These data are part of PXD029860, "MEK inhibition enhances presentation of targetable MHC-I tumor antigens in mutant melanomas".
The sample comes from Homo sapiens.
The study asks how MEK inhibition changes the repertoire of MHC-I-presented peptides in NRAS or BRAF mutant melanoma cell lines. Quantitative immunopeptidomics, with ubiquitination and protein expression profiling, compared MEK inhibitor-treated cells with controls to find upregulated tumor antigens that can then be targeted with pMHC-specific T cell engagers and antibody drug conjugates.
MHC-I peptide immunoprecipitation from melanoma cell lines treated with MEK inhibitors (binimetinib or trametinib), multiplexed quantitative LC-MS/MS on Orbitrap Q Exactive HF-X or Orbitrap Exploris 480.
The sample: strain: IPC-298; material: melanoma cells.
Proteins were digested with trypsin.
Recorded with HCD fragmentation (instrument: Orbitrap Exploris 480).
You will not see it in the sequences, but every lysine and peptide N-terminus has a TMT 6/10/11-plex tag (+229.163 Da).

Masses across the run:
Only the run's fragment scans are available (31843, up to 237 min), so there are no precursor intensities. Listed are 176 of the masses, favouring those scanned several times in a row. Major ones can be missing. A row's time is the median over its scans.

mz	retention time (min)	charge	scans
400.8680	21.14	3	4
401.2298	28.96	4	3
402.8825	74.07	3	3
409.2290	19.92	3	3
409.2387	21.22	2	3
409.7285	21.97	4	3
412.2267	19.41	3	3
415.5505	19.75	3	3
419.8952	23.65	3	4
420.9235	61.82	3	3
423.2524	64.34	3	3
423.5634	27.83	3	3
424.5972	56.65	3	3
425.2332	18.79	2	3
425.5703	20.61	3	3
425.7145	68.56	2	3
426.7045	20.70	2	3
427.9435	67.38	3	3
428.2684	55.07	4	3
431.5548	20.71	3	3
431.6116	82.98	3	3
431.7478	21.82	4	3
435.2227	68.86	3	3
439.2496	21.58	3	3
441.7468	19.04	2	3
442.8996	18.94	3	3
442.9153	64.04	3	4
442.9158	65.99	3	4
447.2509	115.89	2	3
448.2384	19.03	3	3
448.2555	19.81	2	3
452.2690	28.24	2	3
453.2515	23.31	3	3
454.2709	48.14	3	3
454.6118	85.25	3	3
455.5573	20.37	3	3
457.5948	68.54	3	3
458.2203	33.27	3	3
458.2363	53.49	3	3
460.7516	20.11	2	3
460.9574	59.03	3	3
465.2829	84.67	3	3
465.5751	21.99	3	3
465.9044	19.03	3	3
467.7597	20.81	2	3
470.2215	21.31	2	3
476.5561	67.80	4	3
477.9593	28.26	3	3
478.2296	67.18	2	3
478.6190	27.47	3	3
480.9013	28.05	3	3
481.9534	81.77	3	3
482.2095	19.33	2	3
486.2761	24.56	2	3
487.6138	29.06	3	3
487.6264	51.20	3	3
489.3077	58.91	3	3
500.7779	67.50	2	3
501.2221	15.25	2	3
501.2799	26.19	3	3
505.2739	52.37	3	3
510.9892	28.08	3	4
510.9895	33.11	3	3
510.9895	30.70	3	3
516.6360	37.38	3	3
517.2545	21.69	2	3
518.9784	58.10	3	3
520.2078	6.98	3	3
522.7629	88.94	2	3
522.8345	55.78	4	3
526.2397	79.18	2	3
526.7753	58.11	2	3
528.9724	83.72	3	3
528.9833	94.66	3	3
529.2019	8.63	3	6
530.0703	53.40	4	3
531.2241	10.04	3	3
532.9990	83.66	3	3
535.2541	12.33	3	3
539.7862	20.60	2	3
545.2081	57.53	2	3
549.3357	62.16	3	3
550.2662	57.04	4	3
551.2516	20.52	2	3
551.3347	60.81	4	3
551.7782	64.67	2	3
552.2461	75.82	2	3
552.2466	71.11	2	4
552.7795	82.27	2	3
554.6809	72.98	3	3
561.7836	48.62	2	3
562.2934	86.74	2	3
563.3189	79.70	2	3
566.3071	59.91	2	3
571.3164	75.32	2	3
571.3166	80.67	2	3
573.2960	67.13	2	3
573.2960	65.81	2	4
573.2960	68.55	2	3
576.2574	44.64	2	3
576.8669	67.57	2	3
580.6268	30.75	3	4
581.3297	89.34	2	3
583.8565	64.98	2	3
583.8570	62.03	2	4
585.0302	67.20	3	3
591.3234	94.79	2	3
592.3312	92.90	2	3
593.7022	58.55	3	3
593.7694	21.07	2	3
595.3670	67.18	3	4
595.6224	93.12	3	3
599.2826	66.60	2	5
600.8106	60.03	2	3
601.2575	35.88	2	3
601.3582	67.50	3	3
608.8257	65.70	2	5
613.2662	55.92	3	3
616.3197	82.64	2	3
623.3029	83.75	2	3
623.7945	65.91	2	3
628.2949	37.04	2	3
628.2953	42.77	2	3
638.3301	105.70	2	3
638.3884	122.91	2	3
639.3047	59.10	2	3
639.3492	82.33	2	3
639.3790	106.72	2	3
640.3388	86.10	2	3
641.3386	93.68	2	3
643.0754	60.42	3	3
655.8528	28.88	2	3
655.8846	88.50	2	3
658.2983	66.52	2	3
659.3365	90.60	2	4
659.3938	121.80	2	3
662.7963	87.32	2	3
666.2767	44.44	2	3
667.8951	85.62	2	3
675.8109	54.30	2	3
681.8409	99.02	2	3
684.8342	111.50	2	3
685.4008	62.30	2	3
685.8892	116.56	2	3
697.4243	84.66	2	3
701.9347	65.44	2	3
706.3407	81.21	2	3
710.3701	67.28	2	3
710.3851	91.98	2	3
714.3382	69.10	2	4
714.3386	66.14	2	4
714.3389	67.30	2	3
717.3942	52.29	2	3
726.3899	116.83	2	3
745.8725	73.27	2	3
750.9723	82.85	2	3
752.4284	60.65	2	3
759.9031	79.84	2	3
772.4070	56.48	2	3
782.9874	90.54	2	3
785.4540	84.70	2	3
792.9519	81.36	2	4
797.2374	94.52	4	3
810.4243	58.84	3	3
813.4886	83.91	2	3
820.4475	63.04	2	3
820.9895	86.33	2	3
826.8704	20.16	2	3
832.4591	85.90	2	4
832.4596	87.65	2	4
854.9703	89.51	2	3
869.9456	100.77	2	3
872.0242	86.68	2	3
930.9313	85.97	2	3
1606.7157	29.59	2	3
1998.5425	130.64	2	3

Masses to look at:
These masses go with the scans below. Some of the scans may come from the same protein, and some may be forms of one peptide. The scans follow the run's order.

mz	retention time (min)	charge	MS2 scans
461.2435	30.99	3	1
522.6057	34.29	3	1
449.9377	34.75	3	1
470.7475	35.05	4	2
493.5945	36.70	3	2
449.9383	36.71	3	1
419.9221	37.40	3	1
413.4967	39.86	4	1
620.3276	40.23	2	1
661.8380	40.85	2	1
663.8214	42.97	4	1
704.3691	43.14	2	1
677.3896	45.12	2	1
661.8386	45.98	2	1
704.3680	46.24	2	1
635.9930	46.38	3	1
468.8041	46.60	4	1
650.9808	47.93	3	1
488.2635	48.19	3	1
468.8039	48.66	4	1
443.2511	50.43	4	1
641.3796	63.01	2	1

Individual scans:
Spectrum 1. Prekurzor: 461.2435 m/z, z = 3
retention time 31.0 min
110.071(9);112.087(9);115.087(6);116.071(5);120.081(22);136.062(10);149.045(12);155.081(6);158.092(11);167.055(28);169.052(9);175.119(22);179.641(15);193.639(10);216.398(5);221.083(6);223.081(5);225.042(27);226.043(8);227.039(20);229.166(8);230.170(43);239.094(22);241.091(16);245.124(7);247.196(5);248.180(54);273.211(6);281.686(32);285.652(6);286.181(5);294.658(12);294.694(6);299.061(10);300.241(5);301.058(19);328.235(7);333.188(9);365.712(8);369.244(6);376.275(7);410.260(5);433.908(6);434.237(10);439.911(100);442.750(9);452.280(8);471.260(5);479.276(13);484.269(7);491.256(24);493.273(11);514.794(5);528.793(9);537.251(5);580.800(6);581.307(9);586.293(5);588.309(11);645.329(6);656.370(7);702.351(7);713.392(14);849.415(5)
Peptide: RM(+15.99)FGGPGTASR
Match confidence: 99%
Fragment annotation:
175.119 y1
333.188 y3
434.237 y4
491.256 y5
588.309 y6
294.658 y6^2
645.329 y7
702.351 y8
849.415 y9
193.639 b1^2
158.092 y1-NH3
245.124 y2-NH3
285.652 y6-H2O^2
439.911 precursor-CH4SO^3
112.087 Imm-R-NH3
120.081 Imm-F
230.170 whole tag

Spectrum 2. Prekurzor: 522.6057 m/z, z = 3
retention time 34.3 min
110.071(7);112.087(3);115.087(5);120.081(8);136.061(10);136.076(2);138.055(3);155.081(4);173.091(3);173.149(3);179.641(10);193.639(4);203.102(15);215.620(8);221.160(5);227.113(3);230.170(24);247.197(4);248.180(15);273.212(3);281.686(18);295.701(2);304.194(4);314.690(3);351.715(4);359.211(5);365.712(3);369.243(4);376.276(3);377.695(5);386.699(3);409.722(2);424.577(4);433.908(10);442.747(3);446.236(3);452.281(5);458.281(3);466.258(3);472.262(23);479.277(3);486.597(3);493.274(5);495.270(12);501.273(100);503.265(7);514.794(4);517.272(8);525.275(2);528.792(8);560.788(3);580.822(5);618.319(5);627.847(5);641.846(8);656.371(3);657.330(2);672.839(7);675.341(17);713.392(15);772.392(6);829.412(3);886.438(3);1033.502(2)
Relative to scan 1, this peptide measures about 184.09 Da heavier. Recurring here: that scan's b1^2. Moved by the same mass, divided by the ion's charge: that scan's y3 to 517.272 (y5 here), y4 to 618.319 (y6 here), y5 to 675.341 (y7 here), y6 to 772.392 (y8 here), y6^2 to 386.699 (y8^2 here).
Peptide: RM(+15.99)FGGPGTASRPS
Match confidence: 99%
Fragment annotation:
203.102 y2
446.236 y4
517.272 y5
618.319 y6
675.341 y7
772.392 y8
386.699 y8^2
829.412 y9
886.438 y10
1033.502 y11
193.639 b1^2
525.275 b8^2
560.788 b9^2
657.330 y7-H2O
377.695 y8-H2O^2
501.273 precursor-CH4SO^3
112.087 Imm-R-NH3
120.081 Imm-F
230.170 whole tag

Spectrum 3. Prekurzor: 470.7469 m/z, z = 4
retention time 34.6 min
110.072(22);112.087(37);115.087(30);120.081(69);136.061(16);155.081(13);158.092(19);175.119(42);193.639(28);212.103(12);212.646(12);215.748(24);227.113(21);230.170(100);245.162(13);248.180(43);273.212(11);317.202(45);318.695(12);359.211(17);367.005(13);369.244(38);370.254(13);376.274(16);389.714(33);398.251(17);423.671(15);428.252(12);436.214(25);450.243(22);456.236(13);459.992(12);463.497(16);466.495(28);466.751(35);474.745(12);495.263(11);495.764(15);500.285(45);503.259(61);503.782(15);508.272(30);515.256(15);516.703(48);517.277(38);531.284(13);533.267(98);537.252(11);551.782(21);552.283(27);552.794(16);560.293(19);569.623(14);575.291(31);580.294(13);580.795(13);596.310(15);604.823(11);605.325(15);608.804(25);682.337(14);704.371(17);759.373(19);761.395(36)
Peptide: RMFGGPGTASRPSSSR
Match confidence: 99%
Fragment annotation:
175.119 y1
436.214 y4
533.267 y5
474.745 y9^2
503.259 y10^2
551.782 y11^2
580.294 y12^2
608.804 y13^2
682.337 y14^2
193.639 b1^2
389.714 b5^2
466.751 b7^2
517.277 b8^2
552.794 b9^2
596.310 b10^2
158.092 y1-NH3
515.256 y5-H2O
759.373 y7-NH3
500.285 b2-NH3
704.371 b4-NH3
761.395 b5-NH3
508.272 b8-H2O^2
466.495 precursor-NH3^4
155.081 GP internal
212.103 GGP internal
112.087 Imm-R-NH3
120.081 Imm-F
230.170 whole tag
552.283 y11^2 iso1
580.795 y12^2 iso1

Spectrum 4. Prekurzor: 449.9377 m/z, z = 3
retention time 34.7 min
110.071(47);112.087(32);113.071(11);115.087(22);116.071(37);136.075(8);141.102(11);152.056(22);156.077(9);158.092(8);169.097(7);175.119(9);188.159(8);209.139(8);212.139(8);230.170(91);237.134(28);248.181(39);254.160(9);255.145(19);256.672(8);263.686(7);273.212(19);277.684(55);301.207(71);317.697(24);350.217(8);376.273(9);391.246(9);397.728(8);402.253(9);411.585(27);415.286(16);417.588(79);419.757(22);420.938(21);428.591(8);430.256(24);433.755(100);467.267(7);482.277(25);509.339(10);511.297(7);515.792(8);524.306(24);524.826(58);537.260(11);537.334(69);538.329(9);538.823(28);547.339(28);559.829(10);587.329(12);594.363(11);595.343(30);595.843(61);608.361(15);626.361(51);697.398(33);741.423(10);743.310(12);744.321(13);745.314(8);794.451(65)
Peptide: APRSQPPLPR
Match confidence: 70%
Lower-ranked matches: ARPSQPPLPR, probability 5%; something else, probability 25%
The order of two neighbouring residues is in doubt.
Fragment annotation (best match):
175.119 y1
794.451 y7
397.728 y7^2
524.306 y9^2
301.207 b1
277.684 b3^2
433.755 b6^2
482.277 b7^2
538.823 b8^2
158.092 y1-NH3
254.160 y2-H2O
255.145 y2-NH3
467.267 y8-NH3^2
515.792 y9-NH3^2
537.334 b3-NH3
273.212 a1
112.087 Imm-R-NH3
230.170 whole tag

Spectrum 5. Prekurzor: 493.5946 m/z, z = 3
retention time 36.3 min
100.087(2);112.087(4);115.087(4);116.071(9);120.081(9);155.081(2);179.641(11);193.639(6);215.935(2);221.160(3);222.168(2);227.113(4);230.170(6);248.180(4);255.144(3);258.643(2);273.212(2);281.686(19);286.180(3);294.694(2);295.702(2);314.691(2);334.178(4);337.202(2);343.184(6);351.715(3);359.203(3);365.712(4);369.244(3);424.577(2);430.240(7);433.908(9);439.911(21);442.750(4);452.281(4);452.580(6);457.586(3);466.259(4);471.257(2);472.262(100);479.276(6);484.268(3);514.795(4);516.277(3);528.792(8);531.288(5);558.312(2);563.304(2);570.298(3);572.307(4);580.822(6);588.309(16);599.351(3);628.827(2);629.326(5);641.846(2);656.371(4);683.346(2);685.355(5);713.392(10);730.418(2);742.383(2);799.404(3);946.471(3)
Compared with scan 2, the neutral mass is about 87.03 Da lighter. The peaks in common include scan 2's b1^2. Moved by the same mass: that scan's y2 to 116.071 (y1 here), y4 to 359.203 (y3 here), y5 to 430.240 (y4 here), y6 to 531.288 (y5 here), y7 to 588.309 (y6 here).
Peptide: RM(+15.99)FGGPGTASRP
Match confidence: 99%
Fragment annotation:
116.071 y1
359.203 y3
430.240 y4
531.288 y5
588.309 y6
685.355 y7
343.184 y7^2
742.383 y8
799.404 y9
946.471 y10
193.639 b1^2
255.144 y2-NH3
570.298 y6-H2O
334.178 y7-H2O^2
516.277 b2-NH3
258.643 b2-NH3^2
730.418 b5-CH4SO
472.262 precursor-CH4SO^3
112.087 Imm-R-NH3
120.081 Imm-F
230.170 whole tag

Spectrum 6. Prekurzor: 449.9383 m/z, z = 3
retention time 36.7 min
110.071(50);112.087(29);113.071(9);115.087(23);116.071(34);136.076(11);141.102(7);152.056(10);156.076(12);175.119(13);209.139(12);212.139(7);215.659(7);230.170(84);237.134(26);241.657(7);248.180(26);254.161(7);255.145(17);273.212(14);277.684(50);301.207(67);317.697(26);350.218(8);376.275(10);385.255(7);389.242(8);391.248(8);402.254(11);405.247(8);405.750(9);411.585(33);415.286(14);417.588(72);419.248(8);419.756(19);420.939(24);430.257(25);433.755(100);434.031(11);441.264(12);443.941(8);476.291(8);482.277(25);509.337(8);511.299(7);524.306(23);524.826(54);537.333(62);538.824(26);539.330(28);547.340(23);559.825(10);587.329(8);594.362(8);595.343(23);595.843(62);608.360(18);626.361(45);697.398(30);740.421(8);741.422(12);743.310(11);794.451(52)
Peptide: APRSQPPLPR
Match confidence: 65%
Lower-ranked matches: ARPSQPPLPR, probability 10%; something else, probability 25%
The order of two neighbouring residues is in doubt.
Fragment annotation (best match):
175.119 y1
385.255 y3
241.657 y4^2
794.451 y7
524.306 y9^2
301.207 b1
277.684 b3^2
433.755 b6^2
482.277 b7^2
538.824 b8^2
254.161 y2-H2O
255.145 y2-NH3
537.333 b3-NH3
273.212 a1
405.247 PPLP internal
112.087 Imm-R-NH3
230.170 whole tag
539.330 b8^2 iso1

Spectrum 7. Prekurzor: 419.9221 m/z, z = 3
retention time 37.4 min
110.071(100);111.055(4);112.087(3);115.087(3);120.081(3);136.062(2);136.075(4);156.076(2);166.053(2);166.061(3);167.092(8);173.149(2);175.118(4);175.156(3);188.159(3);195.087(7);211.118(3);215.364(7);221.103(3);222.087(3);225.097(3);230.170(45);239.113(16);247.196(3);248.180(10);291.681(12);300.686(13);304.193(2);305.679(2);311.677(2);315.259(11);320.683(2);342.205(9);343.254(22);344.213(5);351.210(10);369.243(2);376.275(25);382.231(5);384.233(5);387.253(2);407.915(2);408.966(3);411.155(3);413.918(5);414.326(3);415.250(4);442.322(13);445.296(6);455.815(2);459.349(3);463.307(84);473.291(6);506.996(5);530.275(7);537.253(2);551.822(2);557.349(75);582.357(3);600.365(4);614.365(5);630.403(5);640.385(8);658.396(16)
Peptide: LVDTHSK
Match confidence: 99%
Fragment annotation:
376.275 y1
463.307 y2
600.365 y3
300.686 y3^2
351.210 y4^2
343.254 b1
442.322 b2
557.349 b3
658.396 b4
445.296 y2-H2O
582.357 y3-H2O
291.681 y3-H2O^2
342.205 y4-H2O^2
640.385 b4-H2O
315.259 a1
414.326 a2
630.403 a4
413.918 precursor-H2O^3
211.118 TH-CO internal
221.103 TH-H2O internal
225.097 HS internal
239.113 TH internal
110.071 Imm-H
230.170 whole tag

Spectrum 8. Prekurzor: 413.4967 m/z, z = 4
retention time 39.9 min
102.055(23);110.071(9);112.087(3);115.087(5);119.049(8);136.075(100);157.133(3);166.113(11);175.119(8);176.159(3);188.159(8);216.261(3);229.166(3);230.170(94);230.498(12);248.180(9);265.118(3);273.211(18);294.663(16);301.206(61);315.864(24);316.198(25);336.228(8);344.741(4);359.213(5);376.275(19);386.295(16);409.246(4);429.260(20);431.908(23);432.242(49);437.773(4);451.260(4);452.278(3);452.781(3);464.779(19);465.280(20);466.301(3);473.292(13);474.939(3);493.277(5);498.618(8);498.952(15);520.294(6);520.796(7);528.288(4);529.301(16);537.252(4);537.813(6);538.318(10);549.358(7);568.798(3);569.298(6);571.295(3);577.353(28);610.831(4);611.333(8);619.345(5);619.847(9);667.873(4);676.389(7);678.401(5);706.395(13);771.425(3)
Peptide: ALYEAGERRK
Match confidence: 99%
Fragment annotation:
376.275 y1
344.741 y3^2
437.773 y5^2
473.292 y6^2
315.864 y6^3
537.813 y7^2
619.345 y8^2
301.206 b1
577.353 b3
706.395 b4
336.228 y3-NH3^2
429.260 y5-NH3^2
464.779 y6-NH3^2
529.301 y7-NH3^2
610.831 y8-NH3^2
273.211 a1
386.295 a2
549.358 a3
678.401 a4
102.055 Imm-E
112.087 Imm-R-NH3
136.075 Imm-Y
230.170 whole tag
316.198 y6^3 iso1
465.280 y6-NH3^2 iso1

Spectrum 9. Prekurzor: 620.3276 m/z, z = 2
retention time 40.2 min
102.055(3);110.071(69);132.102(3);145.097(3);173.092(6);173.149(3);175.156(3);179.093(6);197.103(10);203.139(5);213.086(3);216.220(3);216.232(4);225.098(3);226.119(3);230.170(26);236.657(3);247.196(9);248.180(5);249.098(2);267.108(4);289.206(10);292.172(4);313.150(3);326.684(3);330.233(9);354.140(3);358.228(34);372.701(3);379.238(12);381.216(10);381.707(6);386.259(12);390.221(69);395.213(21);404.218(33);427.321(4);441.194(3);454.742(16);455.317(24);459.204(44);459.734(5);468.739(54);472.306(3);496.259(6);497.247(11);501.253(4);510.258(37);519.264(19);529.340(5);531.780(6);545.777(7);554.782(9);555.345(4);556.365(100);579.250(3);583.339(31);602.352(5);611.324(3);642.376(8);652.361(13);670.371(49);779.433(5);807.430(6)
Peptide: QPQSHETAL
Match confidence: 99%
Fragment annotation:
132.102 y1
203.139 y2
358.228 b1
583.339 b3
670.371 b4
807.430 b5
404.218 b5^2
468.739 b6^2
519.264 b7^2
554.782 b8^2
652.361 b4-H2O
395.213 b5-H2O^2
459.734 b6-H2O^2
510.258 b7-H2O^2
545.777 b8-H2O^2
330.233 a1
555.345 a3
642.376 a4
779.433 a5
611.324 precursor-H2O^2
145.097 TA-CO internal
173.092 TA internal
197.103 SH-CO internal
225.098 SH internal
226.119 PQ internal
249.098 HE-H2O internal
267.108 HE internal
313.150 PQS internal
354.140 SHE internal
579.250 PQSHE internal
102.055 Imm-E
110.071 Imm-H
230.170 whole tag

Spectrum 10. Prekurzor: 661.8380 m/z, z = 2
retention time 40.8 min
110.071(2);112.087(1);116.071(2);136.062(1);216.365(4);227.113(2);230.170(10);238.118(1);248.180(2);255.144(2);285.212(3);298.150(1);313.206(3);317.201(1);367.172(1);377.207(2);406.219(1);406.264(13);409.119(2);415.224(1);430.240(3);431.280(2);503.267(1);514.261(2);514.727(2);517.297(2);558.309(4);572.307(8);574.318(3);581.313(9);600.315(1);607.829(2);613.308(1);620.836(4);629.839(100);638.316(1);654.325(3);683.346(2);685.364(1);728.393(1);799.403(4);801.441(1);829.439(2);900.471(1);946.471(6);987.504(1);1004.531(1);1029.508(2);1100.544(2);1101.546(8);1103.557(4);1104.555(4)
Compared with scan 5, this peptide measures about 156.10 Da lighter. Recurring here: that scan's y1, y4, y7, y9 and y10.
Peptide: M(+15.99)FGGPGTASRP
Match confidence: 80%
Lower-ranked matches: something else, probability 20%
Fragment annotation:
116.071 y1
430.240 y4
685.364 y7
799.403 y9
946.471 y10
377.207 b1
638.316 b4
255.144 y2-NH3
514.261 y5-NH3
517.297 b3-CH4SO
574.318 b4-CH4SO
728.393 b6-CH4SO
829.439 b7-CH4SO
900.471 b8-CH4SO
987.504 b9-CH4SO
629.839 precursor-CH4SO^2
112.087 Imm-R-NH3
230.170 whole tag

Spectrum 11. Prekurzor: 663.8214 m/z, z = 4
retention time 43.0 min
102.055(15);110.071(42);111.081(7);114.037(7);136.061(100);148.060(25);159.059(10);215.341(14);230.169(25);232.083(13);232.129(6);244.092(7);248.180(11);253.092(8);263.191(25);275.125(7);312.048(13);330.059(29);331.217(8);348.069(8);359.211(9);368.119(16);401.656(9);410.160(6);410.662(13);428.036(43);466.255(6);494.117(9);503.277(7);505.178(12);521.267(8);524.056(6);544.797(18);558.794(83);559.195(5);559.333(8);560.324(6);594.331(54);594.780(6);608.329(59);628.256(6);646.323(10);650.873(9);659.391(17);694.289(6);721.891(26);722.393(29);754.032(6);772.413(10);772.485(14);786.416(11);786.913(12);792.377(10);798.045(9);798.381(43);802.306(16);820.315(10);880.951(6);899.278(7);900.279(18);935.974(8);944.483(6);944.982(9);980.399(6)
Peptide: TVETRDGQVINETSQHHDDLE
Match confidence: 99%
Fragment annotation:
148.060 y1
628.256 y5
980.399 y8
331.217 b1
559.333 b3
466.255 b6^2
558.794 b8^2
608.329 b9^2
721.891 b11^2
786.416 b12^2
944.483 b15^2
798.045 b19^3
935.974 b15-NH3^2
368.119 HDD internal
505.178 HHDD internal
102.055 Imm-E
110.071 Imm-H
230.169 whole tag
722.393 b11^2 iso1
786.913 b12^2 iso1
944.982 b15^2 iso1

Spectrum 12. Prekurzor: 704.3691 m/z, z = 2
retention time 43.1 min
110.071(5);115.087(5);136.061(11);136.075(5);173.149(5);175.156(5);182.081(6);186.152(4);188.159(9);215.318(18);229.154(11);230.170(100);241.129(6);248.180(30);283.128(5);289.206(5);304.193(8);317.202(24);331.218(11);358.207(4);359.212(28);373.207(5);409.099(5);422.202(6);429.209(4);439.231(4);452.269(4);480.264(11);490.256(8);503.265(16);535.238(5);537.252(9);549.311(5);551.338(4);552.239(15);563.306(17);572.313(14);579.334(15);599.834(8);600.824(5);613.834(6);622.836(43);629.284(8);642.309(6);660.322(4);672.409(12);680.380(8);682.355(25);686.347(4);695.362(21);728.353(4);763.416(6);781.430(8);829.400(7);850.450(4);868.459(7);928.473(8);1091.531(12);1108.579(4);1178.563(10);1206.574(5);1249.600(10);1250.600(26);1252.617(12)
Peptide: SYVTTSTRTY
Match confidence: 99%
Fragment annotation:
182.081 y1
283.128 y2
439.231 y3
728.353 y6
829.400 y7
928.473 y8
1091.531 y9
317.202 b1
480.264 b2
579.334 b3
680.380 b4
781.430 b5
868.459 b6
563.306 b8^2
613.834 b9^2
422.202 y3-NH3
763.416 b5-H2O
850.450 b6-H2O
1108.579 b8-NH3
289.206 a1
452.269 a2
551.338 a3
695.362 precursor-H2O^2
136.075 Imm-Y
230.170 whole tag

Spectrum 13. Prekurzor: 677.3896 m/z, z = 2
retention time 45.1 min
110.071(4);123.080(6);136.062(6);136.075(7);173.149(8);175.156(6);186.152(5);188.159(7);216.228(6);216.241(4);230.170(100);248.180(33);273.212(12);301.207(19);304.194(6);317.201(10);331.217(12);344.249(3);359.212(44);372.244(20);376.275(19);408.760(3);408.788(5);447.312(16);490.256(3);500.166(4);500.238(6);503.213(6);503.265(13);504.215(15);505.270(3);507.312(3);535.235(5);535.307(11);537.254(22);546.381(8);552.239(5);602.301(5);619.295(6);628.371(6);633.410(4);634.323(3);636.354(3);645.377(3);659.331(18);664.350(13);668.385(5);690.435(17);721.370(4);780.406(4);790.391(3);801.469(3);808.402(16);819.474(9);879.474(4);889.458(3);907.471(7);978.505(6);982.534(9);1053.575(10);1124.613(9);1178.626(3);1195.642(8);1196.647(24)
Peptide: AAYEGSVAK
Match confidence: 99%
Fragment annotation:
376.275 y1
447.312 y2
546.381 y3
633.410 y4
690.435 y5
819.474 y6
982.534 y7
1053.575 y8
301.207 b1
372.244 b2
535.307 b3
664.350 b4
721.370 b5
808.402 b6
907.471 b7
978.505 b8
801.469 y6-H2O
790.391 b6-H2O
889.458 b7-H2O
273.212 a1
344.249 a2
507.312 a3
636.354 a4
780.406 a6
879.474 a7
668.385 precursor-H2O^2
136.075 Imm-Y
230.170 whole tag

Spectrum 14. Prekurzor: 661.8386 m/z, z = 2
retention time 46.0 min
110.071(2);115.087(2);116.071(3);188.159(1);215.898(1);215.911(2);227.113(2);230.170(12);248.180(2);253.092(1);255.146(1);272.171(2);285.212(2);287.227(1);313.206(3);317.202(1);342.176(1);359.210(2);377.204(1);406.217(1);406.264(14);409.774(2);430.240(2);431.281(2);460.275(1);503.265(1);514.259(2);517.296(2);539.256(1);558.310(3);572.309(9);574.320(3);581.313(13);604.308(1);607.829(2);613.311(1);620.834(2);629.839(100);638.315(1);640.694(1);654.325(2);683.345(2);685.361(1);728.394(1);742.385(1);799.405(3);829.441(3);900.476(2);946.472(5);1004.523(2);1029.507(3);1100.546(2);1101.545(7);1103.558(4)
Against scan 5, this peptide measures about 156.10 Da lighter. Shared peaks include scan 5's y1, y4, y7, y8, y9 and y10.
Peptide: M(+15.99)FGGPGTASRP
Match confidence: 90%
Fragment annotation:
116.071 y1
272.171 y2
430.240 y4
685.361 y7
742.385 y8
799.405 y9
946.472 y10
377.204 b1
638.315 b4
604.308 b10^2
255.146 y2-NH3
342.176 y3-NH3
514.259 y5-NH3
460.275 b2-CH4SO
517.296 b3-CH4SO
574.320 b4-CH4SO
728.394 b6-CH4SO
829.441 b7-CH4SO
900.476 b8-CH4SO
629.839 precursor-CH4SO^2
230.170 whole tag

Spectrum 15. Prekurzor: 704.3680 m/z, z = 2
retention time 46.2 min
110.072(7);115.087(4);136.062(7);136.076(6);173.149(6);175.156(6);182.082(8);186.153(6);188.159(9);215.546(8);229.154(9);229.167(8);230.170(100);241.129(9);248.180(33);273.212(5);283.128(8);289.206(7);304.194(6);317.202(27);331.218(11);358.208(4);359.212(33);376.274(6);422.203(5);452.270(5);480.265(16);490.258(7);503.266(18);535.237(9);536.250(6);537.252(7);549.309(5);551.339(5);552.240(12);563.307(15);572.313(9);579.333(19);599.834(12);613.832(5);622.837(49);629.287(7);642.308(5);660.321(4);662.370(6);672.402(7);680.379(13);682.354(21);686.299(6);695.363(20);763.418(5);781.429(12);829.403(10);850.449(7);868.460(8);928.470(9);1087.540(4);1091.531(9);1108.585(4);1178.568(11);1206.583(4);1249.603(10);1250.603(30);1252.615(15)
The same precursor as scan 12, but 3 min later. Shared peaks include scan 12's b6, b8^2, b9^2, y1, y2, y7, y8 and y9.
Peptide: SYVTTSTRTY
Match confidence: 99%
Fragment annotation:
182.082 y1
283.128 y2
829.403 y7
928.470 y8
1091.531 y9
317.202 b1
480.265 b2
579.333 b3
680.379 b4
781.429 b5
868.460 b6
563.307 b8^2
613.832 b9^2
422.203 y3-NH3
662.370 b4-H2O
763.418 b5-H2O
850.449 b6-H2O
1108.585 b8-NH3
289.206 a1
452.270 a2
551.339 a3
695.363 precursor-H2O^2
136.076 Imm-Y
230.170 whole tag

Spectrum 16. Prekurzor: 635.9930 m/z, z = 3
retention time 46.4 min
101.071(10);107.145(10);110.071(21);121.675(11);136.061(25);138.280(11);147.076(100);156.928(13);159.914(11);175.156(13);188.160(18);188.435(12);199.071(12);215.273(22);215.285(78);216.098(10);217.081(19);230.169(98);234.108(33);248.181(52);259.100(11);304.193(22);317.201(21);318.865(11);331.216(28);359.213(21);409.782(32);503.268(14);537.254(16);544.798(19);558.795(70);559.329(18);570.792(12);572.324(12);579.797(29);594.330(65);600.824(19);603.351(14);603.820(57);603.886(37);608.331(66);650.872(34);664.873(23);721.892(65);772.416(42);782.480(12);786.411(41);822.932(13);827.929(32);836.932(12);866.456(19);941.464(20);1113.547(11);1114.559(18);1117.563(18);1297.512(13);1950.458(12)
Relative to scan 11, the neutral mass is about 746.30 Da lighter. The peaks in common include that scan's b1, b3, b8^2, b9^2, b11^2 and b12^2.
Peptide: TVETRDGQVINETSQ
Match confidence: 99%
Fragment annotation:
147.076 y1
234.108 y2
331.216 b1
559.329 b3
558.795 b8^2
608.331 b9^2
664.873 b10^2
721.892 b11^2
786.411 b12^2
836.932 b13^2
216.098 y2-H2O
217.081 y2-NH3
827.929 b13-H2O^2
101.071 Imm-Q
230.169 whole tag

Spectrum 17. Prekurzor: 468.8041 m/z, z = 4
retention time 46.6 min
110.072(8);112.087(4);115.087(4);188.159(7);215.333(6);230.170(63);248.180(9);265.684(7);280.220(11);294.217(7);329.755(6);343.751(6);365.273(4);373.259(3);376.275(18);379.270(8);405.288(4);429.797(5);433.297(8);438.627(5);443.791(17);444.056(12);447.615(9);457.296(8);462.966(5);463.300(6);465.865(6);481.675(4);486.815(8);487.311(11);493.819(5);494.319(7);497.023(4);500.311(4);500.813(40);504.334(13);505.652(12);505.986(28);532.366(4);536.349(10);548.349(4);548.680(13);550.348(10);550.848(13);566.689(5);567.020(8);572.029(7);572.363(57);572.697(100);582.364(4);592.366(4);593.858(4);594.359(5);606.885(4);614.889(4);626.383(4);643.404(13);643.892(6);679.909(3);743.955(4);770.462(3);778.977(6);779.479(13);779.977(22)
Peptide: KVAENVIRQK
Match confidence: 99%
Fragment annotation:
376.275 y1
504.334 y2
493.819 y6^2
593.858 y8^2
294.217 b1^2
343.751 b2^2
379.270 b3^2
443.791 b4^2
500.813 b5^2
550.348 b6^2
606.885 b7^2
487.311 y2-NH3
112.087 Imm-R-NH3
230.170 whole tag
550.848 b6^2 iso1
594.359 y8^2 iso1

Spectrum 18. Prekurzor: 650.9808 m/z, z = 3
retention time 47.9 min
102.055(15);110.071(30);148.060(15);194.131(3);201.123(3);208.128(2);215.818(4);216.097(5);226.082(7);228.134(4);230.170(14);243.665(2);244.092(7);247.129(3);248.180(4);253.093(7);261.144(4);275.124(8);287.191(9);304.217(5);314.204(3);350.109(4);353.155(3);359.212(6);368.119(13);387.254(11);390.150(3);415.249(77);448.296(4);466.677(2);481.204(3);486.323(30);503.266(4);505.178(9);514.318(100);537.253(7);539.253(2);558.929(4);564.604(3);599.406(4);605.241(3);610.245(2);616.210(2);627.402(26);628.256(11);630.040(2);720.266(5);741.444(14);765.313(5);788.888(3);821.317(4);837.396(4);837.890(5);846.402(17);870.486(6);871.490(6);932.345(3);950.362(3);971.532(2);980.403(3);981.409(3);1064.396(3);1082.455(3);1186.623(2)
Against scan 11, this peptide measures about 701.34 Da lighter. Recurring here: that scan's y1, y5 and y8.
Peptide: GQVINETSQHHDDLE
Match confidence: 99%
Fragment annotation:
148.060 y1
261.144 y2
628.256 y5
765.313 y6
980.403 y8
287.191 b1
415.249 b2
514.318 b3
627.402 b4
741.444 b5
870.486 b6
971.532 b7
1186.623 b9
610.245 y5-H2O
387.254 a2
486.323 a3
599.406 a4
216.097 SQ internal
226.082 NE-H2O internal
228.134 QV internal
244.092 NE internal
247.129 HH-CO internal
253.093 HD internal
275.124 HH internal
353.155 SQH internal
368.119 HDD internal
390.150 HHD internal
481.204 HDDL internal
505.178 HHDD internal
102.055 Imm-E
110.071 Imm-H
230.170 whole tag
871.490 b6 iso1
981.409 y8 iso1

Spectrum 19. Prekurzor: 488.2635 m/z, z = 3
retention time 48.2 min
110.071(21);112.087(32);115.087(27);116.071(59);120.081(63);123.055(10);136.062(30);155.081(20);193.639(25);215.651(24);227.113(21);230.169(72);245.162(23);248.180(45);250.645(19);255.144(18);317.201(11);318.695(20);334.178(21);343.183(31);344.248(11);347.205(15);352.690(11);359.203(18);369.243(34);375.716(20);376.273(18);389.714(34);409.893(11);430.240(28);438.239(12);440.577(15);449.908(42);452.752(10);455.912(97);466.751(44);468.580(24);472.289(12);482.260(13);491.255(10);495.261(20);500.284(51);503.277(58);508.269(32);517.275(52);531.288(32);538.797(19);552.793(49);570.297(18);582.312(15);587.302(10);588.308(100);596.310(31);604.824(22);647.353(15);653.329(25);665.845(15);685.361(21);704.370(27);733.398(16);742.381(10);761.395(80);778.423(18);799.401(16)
Relative to scan 5, the neutral mass is about 15.99 Da lighter. Shared peaks include that scan's y3, y4, y5, y6, y7, y7^2, y8 and y9.
Peptide: RMFGGPGTASRP
Match confidence: 99%
Fragment annotation:
116.071 y1
359.203 y3
430.240 y4
531.288 y5
588.308 y6
685.361 y7
343.183 y7^2
742.381 y8
799.401 y9
193.639 b1^2
778.423 b5
389.714 b5^2
438.239 b6^2
466.751 b7^2
517.275 b8^2
552.793 b9^2
596.310 b10^2
255.144 y2-NH3
570.297 y6-H2O
334.178 y7-H2O^2
500.284 b2-NH3
250.645 b2-NH3^2
647.353 b3-NH3
704.370 b4-NH3
352.690 b4-NH3^2
761.395 b5-NH3
508.269 b8-H2O^2
587.302 b10-H2O^2
665.845 b11-NH3^2
482.260 precursor-H2O^3
155.081 GP internal
112.087 Imm-R-NH3
120.081 Imm-F
230.169 whole tag

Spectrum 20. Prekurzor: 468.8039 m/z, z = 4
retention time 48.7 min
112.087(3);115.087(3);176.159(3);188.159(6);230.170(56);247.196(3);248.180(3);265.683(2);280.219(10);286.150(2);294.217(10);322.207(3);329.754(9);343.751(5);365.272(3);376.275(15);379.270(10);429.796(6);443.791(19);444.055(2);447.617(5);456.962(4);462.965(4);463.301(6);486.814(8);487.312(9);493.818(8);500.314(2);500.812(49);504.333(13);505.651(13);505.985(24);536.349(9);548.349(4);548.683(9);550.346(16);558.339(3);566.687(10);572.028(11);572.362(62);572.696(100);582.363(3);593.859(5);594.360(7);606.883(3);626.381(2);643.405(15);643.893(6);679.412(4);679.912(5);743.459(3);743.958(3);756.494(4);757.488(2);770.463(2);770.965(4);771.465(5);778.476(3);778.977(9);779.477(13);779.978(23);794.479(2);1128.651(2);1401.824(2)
The same precursor as scan 17, but 2 min later. Recurring here: that scan's b4^2, b5^2, b6^2, b7^2, y1, y2, y6^2 and y8^2.
Peptide: KVAENVIRQK
Match confidence: 99%
Fragment annotation:
376.275 y1
504.333 y2
493.818 y6^2
558.339 y7^2
593.859 y8^2
294.217 b1^2
343.751 b2^2
379.270 b3^2
443.791 b4^2
500.812 b5^2
550.346 b6^2
606.883 b7^2
456.962 b8^3
487.312 y2-NH3
322.207 y3-NH3^2
756.494 y4-NH3
112.087 Imm-R-NH3
230.170 whole tag

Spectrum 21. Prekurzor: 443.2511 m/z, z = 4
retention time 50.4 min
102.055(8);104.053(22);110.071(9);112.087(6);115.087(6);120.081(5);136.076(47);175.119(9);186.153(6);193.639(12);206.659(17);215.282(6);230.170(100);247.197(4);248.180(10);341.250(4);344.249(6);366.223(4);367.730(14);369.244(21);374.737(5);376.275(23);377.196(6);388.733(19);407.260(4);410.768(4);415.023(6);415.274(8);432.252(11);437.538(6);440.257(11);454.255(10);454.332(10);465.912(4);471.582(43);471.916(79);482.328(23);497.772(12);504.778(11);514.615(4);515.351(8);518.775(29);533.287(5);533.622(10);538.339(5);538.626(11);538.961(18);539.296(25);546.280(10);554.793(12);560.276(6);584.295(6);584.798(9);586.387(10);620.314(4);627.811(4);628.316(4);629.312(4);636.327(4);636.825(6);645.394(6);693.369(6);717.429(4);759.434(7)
Peptide: RIYNMEMARK
Match confidence: 99%
Fragment annotation:
376.275 y1
367.730 y4^2
432.252 y5^2
497.772 y6^2
554.793 y7^2
636.327 y8^2
193.639 b1^2
388.733 b4^2
454.255 b5^2
518.775 b6^2
584.295 b7^2
515.351 y2-NH3
586.387 y3-NH3
717.429 y4-NH3
546.280 y7-NH3^2
627.811 y8-NH3^2
482.328 b2-NH3
645.394 b3-NH3
759.434 b4-NH3
102.055 Imm-E
104.053 Imm-M
112.087 Imm-R-NH3
136.076 Imm-Y
230.170 whole tag
584.798 b7^2 iso1
628.316 y8-NH3^2 iso1
636.825 y8^2 iso1

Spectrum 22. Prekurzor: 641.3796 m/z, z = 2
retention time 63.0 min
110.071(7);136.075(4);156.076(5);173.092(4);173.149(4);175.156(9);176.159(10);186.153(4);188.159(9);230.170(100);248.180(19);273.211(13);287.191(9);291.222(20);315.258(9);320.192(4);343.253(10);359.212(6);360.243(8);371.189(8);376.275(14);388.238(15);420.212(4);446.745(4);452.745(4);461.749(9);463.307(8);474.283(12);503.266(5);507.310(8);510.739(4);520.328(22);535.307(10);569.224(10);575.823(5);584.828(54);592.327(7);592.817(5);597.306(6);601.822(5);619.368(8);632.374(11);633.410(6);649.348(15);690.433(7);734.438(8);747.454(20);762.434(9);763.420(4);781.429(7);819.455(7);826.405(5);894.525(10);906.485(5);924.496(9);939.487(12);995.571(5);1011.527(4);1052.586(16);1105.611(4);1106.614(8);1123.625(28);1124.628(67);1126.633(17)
Peptide: GTFGGLGSK
Match confidence: 99%
Fragment annotation:
376.275 y1
463.307 y2
520.328 y3
633.410 y4
690.433 y5
747.454 y6
894.525 y7
995.571 y8
287.191 b1
388.238 b2
535.307 b3
592.327 b4
649.348 b5
762.434 b6
819.455 b7
906.485 b8
360.243 a2
507.310 a3
734.438 a6
632.374 precursor-H2O^2
230.170 whole tag

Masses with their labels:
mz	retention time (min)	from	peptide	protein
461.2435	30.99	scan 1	RM(+15.99)FGGPGTASR	VIM
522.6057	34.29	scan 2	RM(+15.99)FGGPGTASRPS	VIM
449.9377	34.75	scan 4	APRSQPPLPR (uncertain)	-
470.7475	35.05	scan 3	RMFGGPGTASRPSSSR	VIM
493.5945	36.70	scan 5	RM(+15.99)FGGPGTASRP	VIM
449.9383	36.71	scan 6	APRSQPPLPR (uncertain)	-
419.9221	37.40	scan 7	LVDTHSK	VIM
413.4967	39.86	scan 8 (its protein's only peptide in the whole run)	ALYEAGERRK	ANXA1 (rests on one peptide)
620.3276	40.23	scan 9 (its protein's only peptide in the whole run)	QPQSHETAL	TNKS (rests on one peptide)
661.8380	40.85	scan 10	M(+15.99)FGGPGTASRP (uncertain)	VIM, if the peptide is right
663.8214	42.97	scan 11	TVETRDGQVINETSQHHDDLE	VIM
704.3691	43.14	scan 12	SYVTTSTRTY	VIM
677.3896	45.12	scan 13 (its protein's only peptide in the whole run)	AAYEGSVAK	CDAN1 (rests on one peptide)
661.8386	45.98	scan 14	M(+15.99)FGGPGTASRP	VIM
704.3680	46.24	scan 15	SYVTTSTRTY	VIM
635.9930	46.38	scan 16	TVETRDGQVINETSQ	VIM
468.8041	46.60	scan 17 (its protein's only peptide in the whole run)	KVAENVIRQK	RBM43 (rests on one peptide)
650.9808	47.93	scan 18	GQVINETSQHHDDLE	VIM
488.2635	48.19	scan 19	RMFGGPGTASRP	VIM
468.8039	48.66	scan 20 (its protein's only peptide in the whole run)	KVAENVIRQK	RBM43 (rests on one peptide)
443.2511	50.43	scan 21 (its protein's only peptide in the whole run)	RIYNMEMARK	MRPS21 (rests on one peptide)
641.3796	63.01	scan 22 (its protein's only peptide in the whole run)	GTFGGLGSK	AHNAK (rests on one peptide)

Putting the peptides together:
- Scans 1, 2, 3, 5, 7, 11, 12, 14, 15, 16, 18 and 19: 10 peptides of Vimentin (VIM, P08670). These scans cover residues 13-38, 433-439 and 446-466 of its 466 residues. Scan 10 may belong here too.